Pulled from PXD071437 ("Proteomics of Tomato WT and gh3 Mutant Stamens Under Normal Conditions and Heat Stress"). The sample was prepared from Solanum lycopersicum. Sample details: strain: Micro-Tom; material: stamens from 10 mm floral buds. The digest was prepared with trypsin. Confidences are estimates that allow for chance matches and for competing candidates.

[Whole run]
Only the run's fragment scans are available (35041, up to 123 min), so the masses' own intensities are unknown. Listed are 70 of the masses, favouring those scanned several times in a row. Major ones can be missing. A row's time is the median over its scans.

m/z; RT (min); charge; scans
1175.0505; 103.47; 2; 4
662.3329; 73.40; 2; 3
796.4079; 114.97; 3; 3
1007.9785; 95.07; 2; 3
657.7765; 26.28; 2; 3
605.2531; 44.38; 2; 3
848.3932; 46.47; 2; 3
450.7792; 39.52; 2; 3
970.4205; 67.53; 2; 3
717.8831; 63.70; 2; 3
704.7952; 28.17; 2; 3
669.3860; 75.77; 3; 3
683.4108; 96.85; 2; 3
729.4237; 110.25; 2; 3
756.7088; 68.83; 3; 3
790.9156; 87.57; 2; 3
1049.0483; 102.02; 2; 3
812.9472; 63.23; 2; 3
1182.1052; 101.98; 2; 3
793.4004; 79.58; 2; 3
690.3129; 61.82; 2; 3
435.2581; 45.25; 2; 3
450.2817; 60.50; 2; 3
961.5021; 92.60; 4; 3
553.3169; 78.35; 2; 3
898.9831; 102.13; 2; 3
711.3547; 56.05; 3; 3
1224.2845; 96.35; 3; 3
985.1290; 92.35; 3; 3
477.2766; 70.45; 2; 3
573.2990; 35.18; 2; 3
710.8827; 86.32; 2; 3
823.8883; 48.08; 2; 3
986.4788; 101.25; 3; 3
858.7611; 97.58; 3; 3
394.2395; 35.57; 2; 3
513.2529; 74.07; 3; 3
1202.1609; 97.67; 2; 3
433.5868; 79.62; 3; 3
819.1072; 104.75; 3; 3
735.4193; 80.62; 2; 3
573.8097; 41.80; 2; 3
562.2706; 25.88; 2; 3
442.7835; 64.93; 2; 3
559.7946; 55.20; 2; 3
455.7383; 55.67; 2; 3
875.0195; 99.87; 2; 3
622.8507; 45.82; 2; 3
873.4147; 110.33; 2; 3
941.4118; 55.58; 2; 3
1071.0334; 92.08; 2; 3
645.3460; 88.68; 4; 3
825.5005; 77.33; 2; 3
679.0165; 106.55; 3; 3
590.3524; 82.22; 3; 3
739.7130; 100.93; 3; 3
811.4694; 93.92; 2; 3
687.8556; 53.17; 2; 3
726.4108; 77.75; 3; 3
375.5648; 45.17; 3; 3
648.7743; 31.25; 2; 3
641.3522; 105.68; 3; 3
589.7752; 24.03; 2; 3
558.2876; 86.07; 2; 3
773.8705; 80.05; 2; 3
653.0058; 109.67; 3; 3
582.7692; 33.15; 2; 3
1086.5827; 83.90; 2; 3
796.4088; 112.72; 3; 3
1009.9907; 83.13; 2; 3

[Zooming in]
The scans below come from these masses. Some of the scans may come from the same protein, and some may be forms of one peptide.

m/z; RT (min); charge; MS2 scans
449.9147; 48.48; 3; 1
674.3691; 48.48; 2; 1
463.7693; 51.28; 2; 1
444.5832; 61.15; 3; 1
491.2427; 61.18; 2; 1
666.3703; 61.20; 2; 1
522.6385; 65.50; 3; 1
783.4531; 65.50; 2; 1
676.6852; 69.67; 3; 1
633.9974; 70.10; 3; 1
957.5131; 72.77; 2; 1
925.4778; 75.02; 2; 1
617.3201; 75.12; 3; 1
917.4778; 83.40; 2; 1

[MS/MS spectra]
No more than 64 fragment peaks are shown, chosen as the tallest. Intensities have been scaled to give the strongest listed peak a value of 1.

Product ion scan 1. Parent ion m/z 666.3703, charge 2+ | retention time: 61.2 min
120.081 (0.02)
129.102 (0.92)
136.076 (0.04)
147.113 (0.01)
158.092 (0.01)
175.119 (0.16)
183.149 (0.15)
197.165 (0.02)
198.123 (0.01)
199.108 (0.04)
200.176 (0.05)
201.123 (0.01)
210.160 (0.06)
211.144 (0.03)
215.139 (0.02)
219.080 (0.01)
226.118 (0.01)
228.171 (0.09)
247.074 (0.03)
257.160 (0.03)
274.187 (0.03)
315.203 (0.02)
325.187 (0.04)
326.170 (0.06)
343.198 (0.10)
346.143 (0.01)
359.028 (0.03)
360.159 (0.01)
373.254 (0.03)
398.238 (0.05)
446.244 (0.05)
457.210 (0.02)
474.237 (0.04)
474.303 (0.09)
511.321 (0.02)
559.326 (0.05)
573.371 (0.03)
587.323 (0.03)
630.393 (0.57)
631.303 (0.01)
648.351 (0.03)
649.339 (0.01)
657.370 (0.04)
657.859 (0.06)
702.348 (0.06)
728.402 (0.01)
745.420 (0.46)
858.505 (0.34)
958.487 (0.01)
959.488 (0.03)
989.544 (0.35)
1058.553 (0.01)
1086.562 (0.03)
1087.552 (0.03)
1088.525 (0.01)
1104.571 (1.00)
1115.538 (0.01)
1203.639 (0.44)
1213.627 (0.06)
Assignment: KVDMLDGVTVVR - very high
Interpreted peaks:
y1-NH3: 158.092
y1: 175.119
a2: 200.176
internal VT: 201.123
b2-H2O: 210.160
b2-NH3: 211.144
internal DM-CO: 219.080
b2: 228.171
internal DM: 247.074
y2-NH3: 257.160
y2: 274.187
a3: 315.203
b3-H2O: 325.187
b3-NH3: 326.170
b3: 343.198
internal VDM: 346.143
internal DML: 360.159
y3: 373.254
a4: 446.244
b4-NH3: 457.210
b4: 474.237
y4: 474.303
a5: 559.326
y5: 573.371
b5: 587.323
y6: 630.393
p-H2O 2+: 657.370
p-NH3 2+: 657.859
b6: 702.348
y7: 745.420
y8: 858.505
b9: 959.488
y9: 989.544
b10: 1058.553
y10-H2O: 1086.562
y10-NH3: 1087.552
y10: 1104.571
y11: 1203.639

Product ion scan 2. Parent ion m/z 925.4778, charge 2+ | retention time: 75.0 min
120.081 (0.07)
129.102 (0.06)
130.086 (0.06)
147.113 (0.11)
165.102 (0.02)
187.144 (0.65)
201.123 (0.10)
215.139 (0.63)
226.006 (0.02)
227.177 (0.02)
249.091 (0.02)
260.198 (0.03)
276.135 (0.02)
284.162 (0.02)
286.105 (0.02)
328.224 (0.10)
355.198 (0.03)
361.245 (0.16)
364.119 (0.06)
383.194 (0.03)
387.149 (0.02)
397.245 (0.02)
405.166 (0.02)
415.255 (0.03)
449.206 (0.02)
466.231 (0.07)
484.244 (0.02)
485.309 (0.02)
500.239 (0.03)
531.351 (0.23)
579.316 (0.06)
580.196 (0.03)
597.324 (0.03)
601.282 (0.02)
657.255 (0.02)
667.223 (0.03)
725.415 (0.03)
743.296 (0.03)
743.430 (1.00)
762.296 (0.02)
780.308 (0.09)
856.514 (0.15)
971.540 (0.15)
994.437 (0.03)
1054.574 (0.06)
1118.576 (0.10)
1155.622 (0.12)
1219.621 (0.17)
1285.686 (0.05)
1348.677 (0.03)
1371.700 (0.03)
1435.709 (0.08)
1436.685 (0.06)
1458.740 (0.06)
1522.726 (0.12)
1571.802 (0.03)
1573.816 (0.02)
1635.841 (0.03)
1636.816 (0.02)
Assignment: TILSSETM[+15.9949]DIPDGITIK - very high
Interpreted peaks:
y1-H2O: 129.102
y1-NH3: 130.086
y1: 147.113
a2: 187.144
internal LS: 201.123
b2: 215.139
internal IL: 227.177
internal TM[+15.9949]: 249.091
y2: 260.198
b3: 328.224
y3: 361.245
internal TM[+15.9949]D: 364.119
internal IPDG: 383.194
b4-H2O: 397.245
b4: 415.255
internal PDGIT: 484.244
y5: 531.351
internal PDGITI: 597.324
y7-H2O: 725.415
y7: 743.430
y8: 856.514
y9: 971.540
b9: 994.437
y10-CH4SO: 1054.574
y10: 1118.576
y11-CH4SO: 1155.622
y11: 1219.621
y12: 1348.677
y13-CH4SO: 1371.700
y13: 1435.709
y14-CH4SO: 1458.740
y14: 1522.726

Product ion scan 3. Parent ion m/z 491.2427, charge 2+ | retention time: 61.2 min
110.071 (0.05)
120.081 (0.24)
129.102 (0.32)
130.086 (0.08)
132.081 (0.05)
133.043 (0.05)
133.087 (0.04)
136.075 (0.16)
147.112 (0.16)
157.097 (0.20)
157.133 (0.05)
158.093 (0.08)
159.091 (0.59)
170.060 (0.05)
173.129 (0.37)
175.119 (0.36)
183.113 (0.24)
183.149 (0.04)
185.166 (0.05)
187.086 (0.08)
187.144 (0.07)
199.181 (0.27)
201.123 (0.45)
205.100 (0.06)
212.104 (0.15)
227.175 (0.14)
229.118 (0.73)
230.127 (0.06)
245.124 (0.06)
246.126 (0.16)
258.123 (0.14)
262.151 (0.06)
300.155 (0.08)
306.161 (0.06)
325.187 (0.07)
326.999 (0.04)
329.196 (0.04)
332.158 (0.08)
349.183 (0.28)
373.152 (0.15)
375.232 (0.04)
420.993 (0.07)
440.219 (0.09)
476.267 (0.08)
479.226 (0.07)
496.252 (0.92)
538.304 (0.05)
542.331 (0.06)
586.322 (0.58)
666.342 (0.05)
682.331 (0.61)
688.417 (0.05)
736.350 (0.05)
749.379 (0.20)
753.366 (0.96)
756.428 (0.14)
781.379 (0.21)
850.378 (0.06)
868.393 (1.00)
Assignment: IDAWFSSR - very high
Interpreted peaks:
F immonium: 120.081
y1-NH3: 158.093
W immonium: 159.091
y1: 175.119
a2: 201.123
b2: 229.118
internal AW-CO: 230.127
y2-NH3: 245.124
internal AW: 258.123
y2: 262.151
b3: 300.155
y3-NH3: 332.158
y3: 349.183
internal DAW: 373.152
y4-NH3: 479.226
y4: 496.252
y5: 682.331
y6: 753.366
y7-H2O: 850.378
y7: 868.393

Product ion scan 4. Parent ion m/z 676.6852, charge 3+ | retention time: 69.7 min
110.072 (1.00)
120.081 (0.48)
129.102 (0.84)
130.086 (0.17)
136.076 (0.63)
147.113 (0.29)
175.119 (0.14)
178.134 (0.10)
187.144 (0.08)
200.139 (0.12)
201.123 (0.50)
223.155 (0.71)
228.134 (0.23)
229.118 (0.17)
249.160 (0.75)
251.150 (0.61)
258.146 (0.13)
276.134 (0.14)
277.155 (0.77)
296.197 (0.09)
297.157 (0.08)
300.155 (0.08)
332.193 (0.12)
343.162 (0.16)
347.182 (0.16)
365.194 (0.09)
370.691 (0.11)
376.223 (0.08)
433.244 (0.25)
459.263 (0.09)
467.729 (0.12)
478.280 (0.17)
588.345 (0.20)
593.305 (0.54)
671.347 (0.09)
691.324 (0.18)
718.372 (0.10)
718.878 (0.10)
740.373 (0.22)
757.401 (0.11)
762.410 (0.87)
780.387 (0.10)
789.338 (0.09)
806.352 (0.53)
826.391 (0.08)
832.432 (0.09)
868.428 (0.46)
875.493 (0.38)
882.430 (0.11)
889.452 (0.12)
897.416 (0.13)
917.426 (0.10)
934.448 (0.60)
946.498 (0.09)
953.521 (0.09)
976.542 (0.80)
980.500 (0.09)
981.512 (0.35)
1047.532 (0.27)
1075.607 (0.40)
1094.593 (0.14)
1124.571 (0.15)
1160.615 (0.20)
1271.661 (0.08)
Assignment: HLNLDFQLIKDEETGQK - very high
Interpreted peaks:
H immonium: 110.072
F immonium: 120.081
y1-H2O: 129.102
y1-NH3: 130.086
y1: 147.113
internal LN-CO: 200.139
internal LD-CO: 201.123
a2: 223.155
internal LN: 228.134
internal LD: 229.118
b2: 251.150
y2-NH3: 258.146
internal FQ: 276.134
b5 2+: 297.157
y3: 332.193
internal NLD: 343.162
b3-H2O: 347.182
b3: 365.194
b6 2+: 370.691
y4: 433.244
y8 2+: 467.729
b4: 478.280
b5: 593.305
y6: 691.324
y12 2+: 718.372
y12 2+ M+1: 718.878
b6: 740.373
y7: 806.352
y14 2+: 832.432
b7: 868.428
y15 2+: 889.452
y8-NH3: 917.426
y8: 934.448
a8: 953.521
b8: 981.512
y9: 1047.532
b9: 1094.593
y10: 1160.615
y11-NH3: 1271.661

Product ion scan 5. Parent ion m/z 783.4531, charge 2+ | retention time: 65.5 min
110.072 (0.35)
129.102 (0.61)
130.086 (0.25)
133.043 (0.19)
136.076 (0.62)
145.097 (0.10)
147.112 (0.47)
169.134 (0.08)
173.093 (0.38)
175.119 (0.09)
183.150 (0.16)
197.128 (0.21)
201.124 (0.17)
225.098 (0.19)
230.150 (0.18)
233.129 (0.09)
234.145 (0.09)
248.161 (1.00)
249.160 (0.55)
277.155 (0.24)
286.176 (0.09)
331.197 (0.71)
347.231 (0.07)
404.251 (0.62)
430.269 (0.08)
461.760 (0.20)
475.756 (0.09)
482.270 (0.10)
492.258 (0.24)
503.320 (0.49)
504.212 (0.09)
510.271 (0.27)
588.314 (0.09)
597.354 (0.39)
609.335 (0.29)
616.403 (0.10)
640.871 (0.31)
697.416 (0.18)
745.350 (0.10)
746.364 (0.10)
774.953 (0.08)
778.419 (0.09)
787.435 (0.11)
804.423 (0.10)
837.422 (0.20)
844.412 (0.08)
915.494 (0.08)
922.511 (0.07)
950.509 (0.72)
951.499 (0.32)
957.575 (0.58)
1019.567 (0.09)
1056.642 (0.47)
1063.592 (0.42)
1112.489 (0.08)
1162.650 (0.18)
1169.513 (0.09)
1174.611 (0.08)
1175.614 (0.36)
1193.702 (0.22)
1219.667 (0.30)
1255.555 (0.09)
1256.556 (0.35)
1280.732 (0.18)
Assignment: TALSHVNNLIVGVTK - very high
Interpreted peaks:
H immonium: 110.072
y1-H2O: 129.102
y1-NH3: 130.086
a2: 145.097
y1: 147.112
b2: 173.093
internal LS: 201.124
internal SH: 225.098
y2-H2O: 230.150
y2: 248.161
b3: 286.176
y3: 347.231
y4: 404.251
b9 2+: 475.756
a5: 482.270
b5-H2O: 492.258
y5: 503.320
b5: 510.271
y11 2+: 597.354
b6: 609.335
y6: 616.403
y12 2+: 640.871
y13 2+: 697.416
b8: 837.422
a9: 922.511
b9: 950.509
y9: 957.575
y10: 1056.642
b10: 1063.592
b11: 1162.650
y11: 1193.702
y12: 1280.732

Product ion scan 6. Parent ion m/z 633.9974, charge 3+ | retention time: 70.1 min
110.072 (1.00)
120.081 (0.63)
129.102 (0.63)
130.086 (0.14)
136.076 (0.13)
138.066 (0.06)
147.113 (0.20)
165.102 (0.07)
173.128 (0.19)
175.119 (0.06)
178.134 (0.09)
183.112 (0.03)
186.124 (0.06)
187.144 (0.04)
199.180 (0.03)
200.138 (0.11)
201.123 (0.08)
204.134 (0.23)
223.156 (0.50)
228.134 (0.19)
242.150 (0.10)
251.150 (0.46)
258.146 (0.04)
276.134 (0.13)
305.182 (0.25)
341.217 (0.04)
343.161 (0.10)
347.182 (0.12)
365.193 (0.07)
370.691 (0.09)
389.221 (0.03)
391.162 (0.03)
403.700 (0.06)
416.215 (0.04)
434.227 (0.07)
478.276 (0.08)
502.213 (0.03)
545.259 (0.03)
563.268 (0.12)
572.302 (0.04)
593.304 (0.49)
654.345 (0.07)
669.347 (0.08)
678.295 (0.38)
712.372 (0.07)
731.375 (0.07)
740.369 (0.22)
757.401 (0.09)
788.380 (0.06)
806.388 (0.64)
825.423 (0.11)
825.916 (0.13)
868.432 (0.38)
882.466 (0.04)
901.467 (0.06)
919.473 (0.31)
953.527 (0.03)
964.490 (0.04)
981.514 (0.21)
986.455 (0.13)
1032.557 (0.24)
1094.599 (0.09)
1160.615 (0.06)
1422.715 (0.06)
Assignment: HLNLDFQLIKDEETGK - very high
Interpreted peaks:
H immonium: 110.072
F immonium: 120.081
y1-H2O: 129.102
y1-NH3: 130.086
y1: 147.113
y2-H2O: 186.124
internal LN-CO: 200.138
y2: 204.134
a2: 223.156
internal LN: 228.134
internal QL: 242.150
b2: 251.150
internal FQ: 276.134
y3: 305.182
internal LNL: 341.217
internal NLD: 343.161
b3-H2O: 347.182
b3: 365.193
b6 2+: 370.691
internal FQL: 389.221
internal DFQ: 391.162
y7 2+: 403.700
y4-H2O: 416.215
y4: 434.227
b4: 478.276
internal KDEE: 502.213
y5-H2O: 545.259
y5: 563.268
y10-NH3 2+: 572.302
b5: 593.304
y11 2+: 654.345
y6: 678.295
b6: 740.369
y7-H2O: 788.380
y7: 806.388
y14 2+: 825.423
b7: 868.432
y8-H2O: 901.467
y8: 919.473
a8: 953.527
b8-NH3: 964.490
b8: 981.514
y9: 1032.557
b9: 1094.599
y10: 1160.615
y12: 1422.715

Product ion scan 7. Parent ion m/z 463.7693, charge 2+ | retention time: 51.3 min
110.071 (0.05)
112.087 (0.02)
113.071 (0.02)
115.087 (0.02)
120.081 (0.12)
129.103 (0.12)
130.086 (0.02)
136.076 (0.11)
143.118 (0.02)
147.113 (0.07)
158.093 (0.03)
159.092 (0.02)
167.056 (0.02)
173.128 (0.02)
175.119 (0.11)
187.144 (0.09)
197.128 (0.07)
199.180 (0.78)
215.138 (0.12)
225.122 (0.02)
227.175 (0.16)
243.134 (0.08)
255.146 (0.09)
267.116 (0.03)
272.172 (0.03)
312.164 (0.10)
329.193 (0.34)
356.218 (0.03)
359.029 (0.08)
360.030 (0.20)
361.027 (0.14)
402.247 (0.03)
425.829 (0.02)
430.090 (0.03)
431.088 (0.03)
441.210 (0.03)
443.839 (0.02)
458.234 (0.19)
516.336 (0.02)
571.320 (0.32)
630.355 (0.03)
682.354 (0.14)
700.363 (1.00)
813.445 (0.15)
Assignment: LIEIEGPR - very high
Interpreted peaks:
R-NH3 immonium: 112.087
y1-NH3: 158.093
y1: 175.119
a2: 199.180
internal IE-CO: 215.138
internal IE-H2O: 225.122
b2: 227.175
internal IE: 243.134
y2-NH3: 255.146
y2: 272.172
y3-NH3: 312.164
y3: 329.193
b3: 356.218
y4-NH3: 441.210
y4: 458.234
y5: 571.320
y6-H2O: 682.354
y6: 700.363
y7: 813.445

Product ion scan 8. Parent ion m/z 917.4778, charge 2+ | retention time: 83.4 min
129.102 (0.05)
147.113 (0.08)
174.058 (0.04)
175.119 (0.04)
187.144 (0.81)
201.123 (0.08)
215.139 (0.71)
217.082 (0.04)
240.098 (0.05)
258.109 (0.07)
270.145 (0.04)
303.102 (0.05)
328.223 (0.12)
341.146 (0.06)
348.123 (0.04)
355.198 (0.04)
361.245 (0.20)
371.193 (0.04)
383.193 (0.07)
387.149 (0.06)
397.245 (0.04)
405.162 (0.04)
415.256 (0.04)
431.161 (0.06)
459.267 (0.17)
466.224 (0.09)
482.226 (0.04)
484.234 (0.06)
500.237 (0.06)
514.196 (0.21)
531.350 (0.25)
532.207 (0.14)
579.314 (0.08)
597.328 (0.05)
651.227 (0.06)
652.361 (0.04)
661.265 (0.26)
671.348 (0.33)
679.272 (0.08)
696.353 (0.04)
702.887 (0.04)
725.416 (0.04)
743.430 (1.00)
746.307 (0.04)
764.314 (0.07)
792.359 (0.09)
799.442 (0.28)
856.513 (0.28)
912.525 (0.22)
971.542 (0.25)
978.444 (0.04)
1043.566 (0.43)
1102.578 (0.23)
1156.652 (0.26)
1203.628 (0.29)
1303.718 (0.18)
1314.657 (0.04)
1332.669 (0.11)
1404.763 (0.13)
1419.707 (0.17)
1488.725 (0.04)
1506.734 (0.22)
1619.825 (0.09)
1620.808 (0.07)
Against scan 2, this peptide measures about 16.00 Da lighter. Recurring here: that scan's b3, b4, y1, y3, y5, y7, y8 and y9. Shifted by that mass: scan 2's b9 to 978.444, y10 to 1102.578, y11 to 1203.628, y12 to 1332.669, y13 to 1419.707.
Assignment: TILSSETMDIPDGITIK - very high
Interpreted peaks:
y1-H2O: 129.102
y1: 147.113
a2: 187.144
internal LS: 201.123
b2: 215.139
internal SE: 217.082
b3: 328.223
internal TMD: 348.123
y3: 361.245
internal IPDG: 383.193
b4-H2O: 397.245
internal SSET: 405.162
b4: 415.256
y5: 531.350
internal PDGITI: 597.328
y7-H2O: 725.416
y7: 743.430
y8: 856.513
y9: 971.542
b9: 978.444
y10: 1102.578
y11: 1203.628
y12-H2O: 1314.657
y12: 1332.669
y13: 1419.707
y14-H2O: 1488.725
y14: 1506.734
y15: 1619.825

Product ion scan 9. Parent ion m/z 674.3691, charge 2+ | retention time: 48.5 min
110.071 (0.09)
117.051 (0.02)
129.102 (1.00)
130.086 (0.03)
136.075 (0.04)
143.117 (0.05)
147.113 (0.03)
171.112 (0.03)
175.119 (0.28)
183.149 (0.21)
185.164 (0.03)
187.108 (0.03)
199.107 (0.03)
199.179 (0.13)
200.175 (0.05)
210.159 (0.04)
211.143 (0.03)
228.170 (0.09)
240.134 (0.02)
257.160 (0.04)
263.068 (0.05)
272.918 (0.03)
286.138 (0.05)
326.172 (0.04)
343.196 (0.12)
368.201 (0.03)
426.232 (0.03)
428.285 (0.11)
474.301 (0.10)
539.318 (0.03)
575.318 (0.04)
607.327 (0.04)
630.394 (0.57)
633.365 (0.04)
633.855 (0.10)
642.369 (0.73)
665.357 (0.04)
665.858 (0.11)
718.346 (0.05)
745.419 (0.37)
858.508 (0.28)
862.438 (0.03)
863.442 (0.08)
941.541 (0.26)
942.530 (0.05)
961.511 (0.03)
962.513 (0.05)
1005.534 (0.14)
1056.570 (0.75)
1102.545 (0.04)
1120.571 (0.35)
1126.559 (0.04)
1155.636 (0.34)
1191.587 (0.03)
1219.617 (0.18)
Relative to scan 1, this peptide measures about 16.00 Da heavier. Shared peaks include that scan's b2, b3, y1, y4, y6, y7 and y8. Shifted by that mass: scan 1's b6 to 718.346, y9 to 1005.534, y10 to 1120.571, y11 to 1219.617.
Assignment: KVDM[+15.9949]LDGVTVVR - very high
Interpreted peaks:
y1: 175.119
a2: 200.175
b2-H2O: 210.159
b2-NH3: 211.143
b2: 228.170
y2-NH3: 257.160
internal LDG: 286.138
b3-NH3: 326.172
b3: 343.196
b4-CH4SO: 426.232
y4: 474.301
b5-CH4SO: 539.318
y6: 630.394
p-CH4SO 2+: 642.369
p-H2O 2+: 665.357
p-NH3 2+: 665.858
b6: 718.346
y7: 745.419
y8: 858.508
y9-CH4SO: 941.541
y9: 1005.534
y10-CH4SO: 1056.570
y10-H2O: 1102.545
y10: 1120.571
y11-CH4SO: 1155.636
y11: 1219.617

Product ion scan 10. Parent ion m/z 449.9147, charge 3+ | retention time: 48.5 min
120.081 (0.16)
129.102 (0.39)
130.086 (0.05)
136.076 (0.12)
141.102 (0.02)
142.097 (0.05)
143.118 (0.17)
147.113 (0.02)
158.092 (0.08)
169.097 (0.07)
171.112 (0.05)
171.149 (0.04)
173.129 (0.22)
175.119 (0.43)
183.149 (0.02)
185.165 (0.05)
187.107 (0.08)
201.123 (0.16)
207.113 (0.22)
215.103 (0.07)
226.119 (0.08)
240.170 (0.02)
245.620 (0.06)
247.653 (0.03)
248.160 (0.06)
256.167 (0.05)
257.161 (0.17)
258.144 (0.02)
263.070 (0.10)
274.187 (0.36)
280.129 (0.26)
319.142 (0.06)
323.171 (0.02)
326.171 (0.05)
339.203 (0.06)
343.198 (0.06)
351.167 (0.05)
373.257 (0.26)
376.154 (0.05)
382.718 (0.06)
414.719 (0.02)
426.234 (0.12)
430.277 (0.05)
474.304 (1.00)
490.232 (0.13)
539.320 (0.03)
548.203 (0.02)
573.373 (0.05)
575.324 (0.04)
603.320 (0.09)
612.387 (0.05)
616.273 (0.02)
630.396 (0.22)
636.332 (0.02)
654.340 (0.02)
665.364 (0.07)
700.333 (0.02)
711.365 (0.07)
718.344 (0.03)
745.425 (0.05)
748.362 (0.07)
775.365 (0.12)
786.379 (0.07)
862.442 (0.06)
The same neutral mass as scan 9, at another charge and at about the same time. Shared peaks include that scan's b3, b6, y1, y4, y6 and y7.
Assignment: KVDM[+15.9949]LDGVTVVR - very high
Interpreted peaks:
y1-NH3: 158.092
internal VT-CO: 173.129
y1: 175.119
internal VD-CO: 187.107
internal VT: 201.123
internal VD: 215.103
b4 2+: 245.620
y2-NH3: 257.161
internal GVT: 258.144
internal DM[+15.9949]: 263.070
y2: 274.187
b3-NH3: 326.171
b3: 343.198
y3: 373.257
internal DM[+15.9949]L: 376.154
b4-CH4SO: 426.234
y4: 474.304
b4: 490.232
b5-CH4SO: 539.320
y5: 573.373
a5: 575.324
b5: 603.320
y6-H2O: 612.387
y6: 630.396
b6-H2O: 700.333
b7-CH4SO: 711.365
b6: 718.344
y7: 745.425
b7: 775.365

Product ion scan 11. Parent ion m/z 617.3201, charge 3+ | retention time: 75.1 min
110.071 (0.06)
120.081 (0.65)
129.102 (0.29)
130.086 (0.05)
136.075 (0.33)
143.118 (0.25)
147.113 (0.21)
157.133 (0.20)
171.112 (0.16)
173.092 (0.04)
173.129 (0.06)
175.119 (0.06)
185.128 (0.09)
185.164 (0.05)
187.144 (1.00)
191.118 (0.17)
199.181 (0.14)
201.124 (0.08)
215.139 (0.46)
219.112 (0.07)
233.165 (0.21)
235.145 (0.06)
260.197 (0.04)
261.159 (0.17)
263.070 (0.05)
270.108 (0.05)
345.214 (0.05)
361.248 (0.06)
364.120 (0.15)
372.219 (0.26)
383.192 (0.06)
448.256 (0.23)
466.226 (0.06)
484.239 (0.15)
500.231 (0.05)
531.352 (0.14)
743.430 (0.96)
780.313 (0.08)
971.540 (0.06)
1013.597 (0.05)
Same neutral mass as scan 2, in a different charge state and at about the same time. The peaks in common include that scan's b2, y1, y2, y3, y5, y7 and y9.
Assignment: TILSSETM[+15.9949]DIPDGITIK - high
Interpreted peaks:
y1-H2O: 129.102
y1-NH3: 130.086
internal GI-CO: 143.118
y1: 147.113
internal GI: 171.112
internal LS-CO: 173.129
a2: 187.144
internal LS: 201.124
b2: 215.139
y2: 260.197
internal M[+15.9949]D: 263.070
internal PDG: 270.108
y3: 361.248
internal TM[+15.9949]D: 364.120
y7 2+: 372.219
internal IPDG: 383.192
internal PDGIT: 484.239
y5: 531.352
y7: 743.430
y9: 971.540

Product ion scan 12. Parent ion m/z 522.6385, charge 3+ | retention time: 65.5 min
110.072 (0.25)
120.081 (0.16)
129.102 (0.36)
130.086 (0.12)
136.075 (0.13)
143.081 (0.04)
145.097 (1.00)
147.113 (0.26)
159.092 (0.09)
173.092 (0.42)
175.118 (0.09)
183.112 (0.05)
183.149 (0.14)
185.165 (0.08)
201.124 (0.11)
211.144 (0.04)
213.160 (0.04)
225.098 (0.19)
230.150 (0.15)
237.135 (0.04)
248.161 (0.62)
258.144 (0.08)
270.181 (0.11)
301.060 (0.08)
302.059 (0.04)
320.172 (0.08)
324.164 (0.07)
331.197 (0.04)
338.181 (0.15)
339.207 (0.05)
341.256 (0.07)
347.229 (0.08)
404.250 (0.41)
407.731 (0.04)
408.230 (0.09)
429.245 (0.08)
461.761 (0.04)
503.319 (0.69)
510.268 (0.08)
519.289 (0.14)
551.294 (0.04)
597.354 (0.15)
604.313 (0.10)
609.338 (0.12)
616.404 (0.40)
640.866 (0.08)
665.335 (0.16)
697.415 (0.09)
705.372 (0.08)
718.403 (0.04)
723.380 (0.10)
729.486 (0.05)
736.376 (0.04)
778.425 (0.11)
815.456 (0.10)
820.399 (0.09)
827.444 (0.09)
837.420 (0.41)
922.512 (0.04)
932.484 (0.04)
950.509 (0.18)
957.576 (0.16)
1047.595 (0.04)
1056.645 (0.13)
Same neutral mass as scan 5, in a different charge state and at about the same time. Shared peaks include that scan's y4, y5, y6, y9, y10, y11 2+, y12 2+ and y13 2+.
Assignment: TALSHVNNLIVGVTK - very high
Interpreted peaks:
H immonium: 110.072
y1-H2O: 129.102
y1-NH3: 130.086
a2: 145.097
y1: 147.113
b2: 173.092
internal LS-H2O: 183.112
internal IV-CO: 185.165
internal LS: 201.124
internal IV: 213.160
internal SH: 225.098
y2-H2O: 230.150
internal HV: 237.135
y2: 248.161
internal GVT: 258.144
internal IVG: 270.181
internal LSH-H2O: 320.172
internal SHV: 324.164
internal LSH: 338.181
y3: 347.229
y4: 404.250
y5: 503.319
b5: 510.268
y11 2+: 597.354
b6: 609.338
y6: 616.404
y12 2+: 640.866
y13 2+: 697.415
b7-H2O: 705.372
b7: 723.380
y7: 729.486
b8-NH3: 820.399
b8: 837.420
a9: 922.512
b9: 950.509
y9: 957.576
y10: 1056.645

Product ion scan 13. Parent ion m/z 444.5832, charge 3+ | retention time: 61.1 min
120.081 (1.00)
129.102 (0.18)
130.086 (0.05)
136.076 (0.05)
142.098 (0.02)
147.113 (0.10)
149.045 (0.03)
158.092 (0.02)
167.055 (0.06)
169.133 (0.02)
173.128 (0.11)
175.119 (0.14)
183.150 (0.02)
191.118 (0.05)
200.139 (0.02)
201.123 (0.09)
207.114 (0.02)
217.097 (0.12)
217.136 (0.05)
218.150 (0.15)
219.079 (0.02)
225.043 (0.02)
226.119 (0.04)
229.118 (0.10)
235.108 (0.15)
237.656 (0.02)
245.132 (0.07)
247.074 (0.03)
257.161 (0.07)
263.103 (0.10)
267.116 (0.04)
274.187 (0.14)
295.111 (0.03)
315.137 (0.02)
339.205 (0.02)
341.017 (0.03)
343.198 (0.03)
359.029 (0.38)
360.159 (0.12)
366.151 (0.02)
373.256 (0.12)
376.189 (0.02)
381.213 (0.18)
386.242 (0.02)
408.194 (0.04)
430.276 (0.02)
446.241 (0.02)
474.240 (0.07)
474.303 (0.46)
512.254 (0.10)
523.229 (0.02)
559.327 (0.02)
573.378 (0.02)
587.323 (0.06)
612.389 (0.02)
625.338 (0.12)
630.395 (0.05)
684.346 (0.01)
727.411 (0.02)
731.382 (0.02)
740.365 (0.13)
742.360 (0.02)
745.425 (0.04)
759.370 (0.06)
The same neutral mass as scan 1, in a different charge state and at about the same time. The peaks in common include that scan's b5, y1, y2, y3, y4, y5, y6 and y7.
Assignment: KVDMLDGVTVVR - very high
Interpreted peaks:
y1-NH3: 158.092
y1: 175.119
y4 2+: 237.656
y2-NH3: 257.161
y2: 274.187
b3: 343.198
internal DML: 360.159
y3: 373.256
a4: 446.241
b4: 474.240
y4: 474.303
a5: 559.327
y5: 573.378
b5: 587.323
y6-H2O: 612.389
y6: 630.395
b6-H2O: 684.346
y7-H2O: 727.411
y7: 745.425
b7: 759.370

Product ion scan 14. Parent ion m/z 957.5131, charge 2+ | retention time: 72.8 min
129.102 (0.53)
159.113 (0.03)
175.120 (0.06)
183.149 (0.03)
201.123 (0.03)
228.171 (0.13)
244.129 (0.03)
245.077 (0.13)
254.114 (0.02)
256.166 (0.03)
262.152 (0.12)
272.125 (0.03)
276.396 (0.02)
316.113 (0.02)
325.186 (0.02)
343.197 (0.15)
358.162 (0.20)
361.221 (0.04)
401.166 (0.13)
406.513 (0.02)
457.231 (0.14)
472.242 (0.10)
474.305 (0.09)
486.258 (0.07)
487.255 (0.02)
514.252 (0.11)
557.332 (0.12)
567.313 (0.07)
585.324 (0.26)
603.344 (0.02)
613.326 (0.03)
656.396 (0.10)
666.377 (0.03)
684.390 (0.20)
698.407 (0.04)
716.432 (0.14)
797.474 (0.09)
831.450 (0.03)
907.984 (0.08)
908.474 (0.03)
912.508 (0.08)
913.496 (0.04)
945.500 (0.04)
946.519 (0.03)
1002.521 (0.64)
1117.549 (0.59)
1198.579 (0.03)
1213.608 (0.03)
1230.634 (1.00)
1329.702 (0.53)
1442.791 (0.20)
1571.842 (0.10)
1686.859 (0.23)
Assignment: VKDELVLDGNDIELVSR - very high
Interpreted peaks:
y1: 175.120
b2: 228.171
internal KD: 244.129
internal DE: 245.077
y2: 262.152
b3-H2O: 325.186
b3: 343.197
internal DEL: 358.162
y3: 361.221
internal DELV: 457.231
b4: 472.242
y4: 474.305
internal KDEL: 486.258
a5: 557.332
b5-H2O: 567.313
b5: 585.324
y5: 603.344
a6: 656.396
b6-H2O: 666.377
b6: 684.390
y6: 716.432
b7: 797.474
y7: 831.450
y16 2+: 907.984
b8: 912.508
y8: 945.500
y9: 1002.521
y10: 1117.549
y11-NH3: 1213.608
y11: 1230.634
y12: 1329.702
y13: 1442.791
y14: 1571.842
y15: 1686.859

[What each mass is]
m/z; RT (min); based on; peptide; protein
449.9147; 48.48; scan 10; KVDM[+15.9949]LDGVTVVR; Large ribosomal subunit protein uL6 alpha-beta domain-containing protein (A0A3Q7GZX3)
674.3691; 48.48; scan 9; KVDM[+15.9949]LDGVTVVR; Large ribosomal subunit protein uL6 alpha-beta domain-containing protein (A0A3Q7GZX3)
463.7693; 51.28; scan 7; LIEIEGPR; a variant or close relative of Large ribosomal subunit protein uL6 alpha-beta domain-containing protein (A0A3Q7GZX3)
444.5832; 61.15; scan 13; KVDMLDGVTVVR; Large ribosomal subunit protein uL6 alpha-beta domain-containing protein (A0A3Q7GZX3)
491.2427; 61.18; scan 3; IDAWFSSR; a variant or close relative of Large ribosomal subunit protein uL6 alpha-beta domain-containing protein (A0A3Q7GZX3)
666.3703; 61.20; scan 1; KVDMLDGVTVVR; Large ribosomal subunit protein uL6 alpha-beta domain-containing protein (A0A3Q7GZX3)
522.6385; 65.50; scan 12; TALSHVNNLIVGVTK; Large ribosomal subunit protein uL6 alpha-beta domain-containing protein (A0A3Q7GZX3)
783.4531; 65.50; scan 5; TALSHVNNLIVGVTK; Large ribosomal subunit protein uL6 alpha-beta domain-containing protein (A0A3Q7GZX3)
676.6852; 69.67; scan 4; HLNLDFQLIKDEETGQK; Large ribosomal subunit protein uL6 alpha-beta domain-containing protein (A0A3Q7GZX3)
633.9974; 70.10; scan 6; HLNLDFQLIKDEETGK; a variant or close relative of Large ribosomal subunit protein uL6 alpha-beta domain-containing protein (A0A3Q7GZX3)
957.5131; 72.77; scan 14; VKDELVLDGNDIELVSR; Large ribosomal subunit protein uL6 alpha-beta domain-containing protein (A0A3Q7GZX3)
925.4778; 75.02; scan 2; TILSSETM[+15.9949]DIPDGITIK; Large ribosomal subunit protein uL6 alpha-beta domain-containing protein (A0A3Q7GZX3)
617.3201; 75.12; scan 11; TILSSETM[+15.9949]DIPDGITIK; Large ribosomal subunit protein uL6 alpha-beta domain-containing protein (A0A3Q7GZX3)
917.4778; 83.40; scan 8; TILSSETMDIPDGITIK; Large ribosomal subunit protein uL6 alpha-beta domain-containing protein (A0A3Q7GZX3)

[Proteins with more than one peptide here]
- Scans 1, 2, 3, 4, 5, 6, 7, 8, 9, 10, 11, 12, 13 and 14: 8 peptides of Large ribosomal subunit protein uL6 alpha-beta domain-containing protein (LOC101251592, A0A3Q7GZX3) or of its close relatives.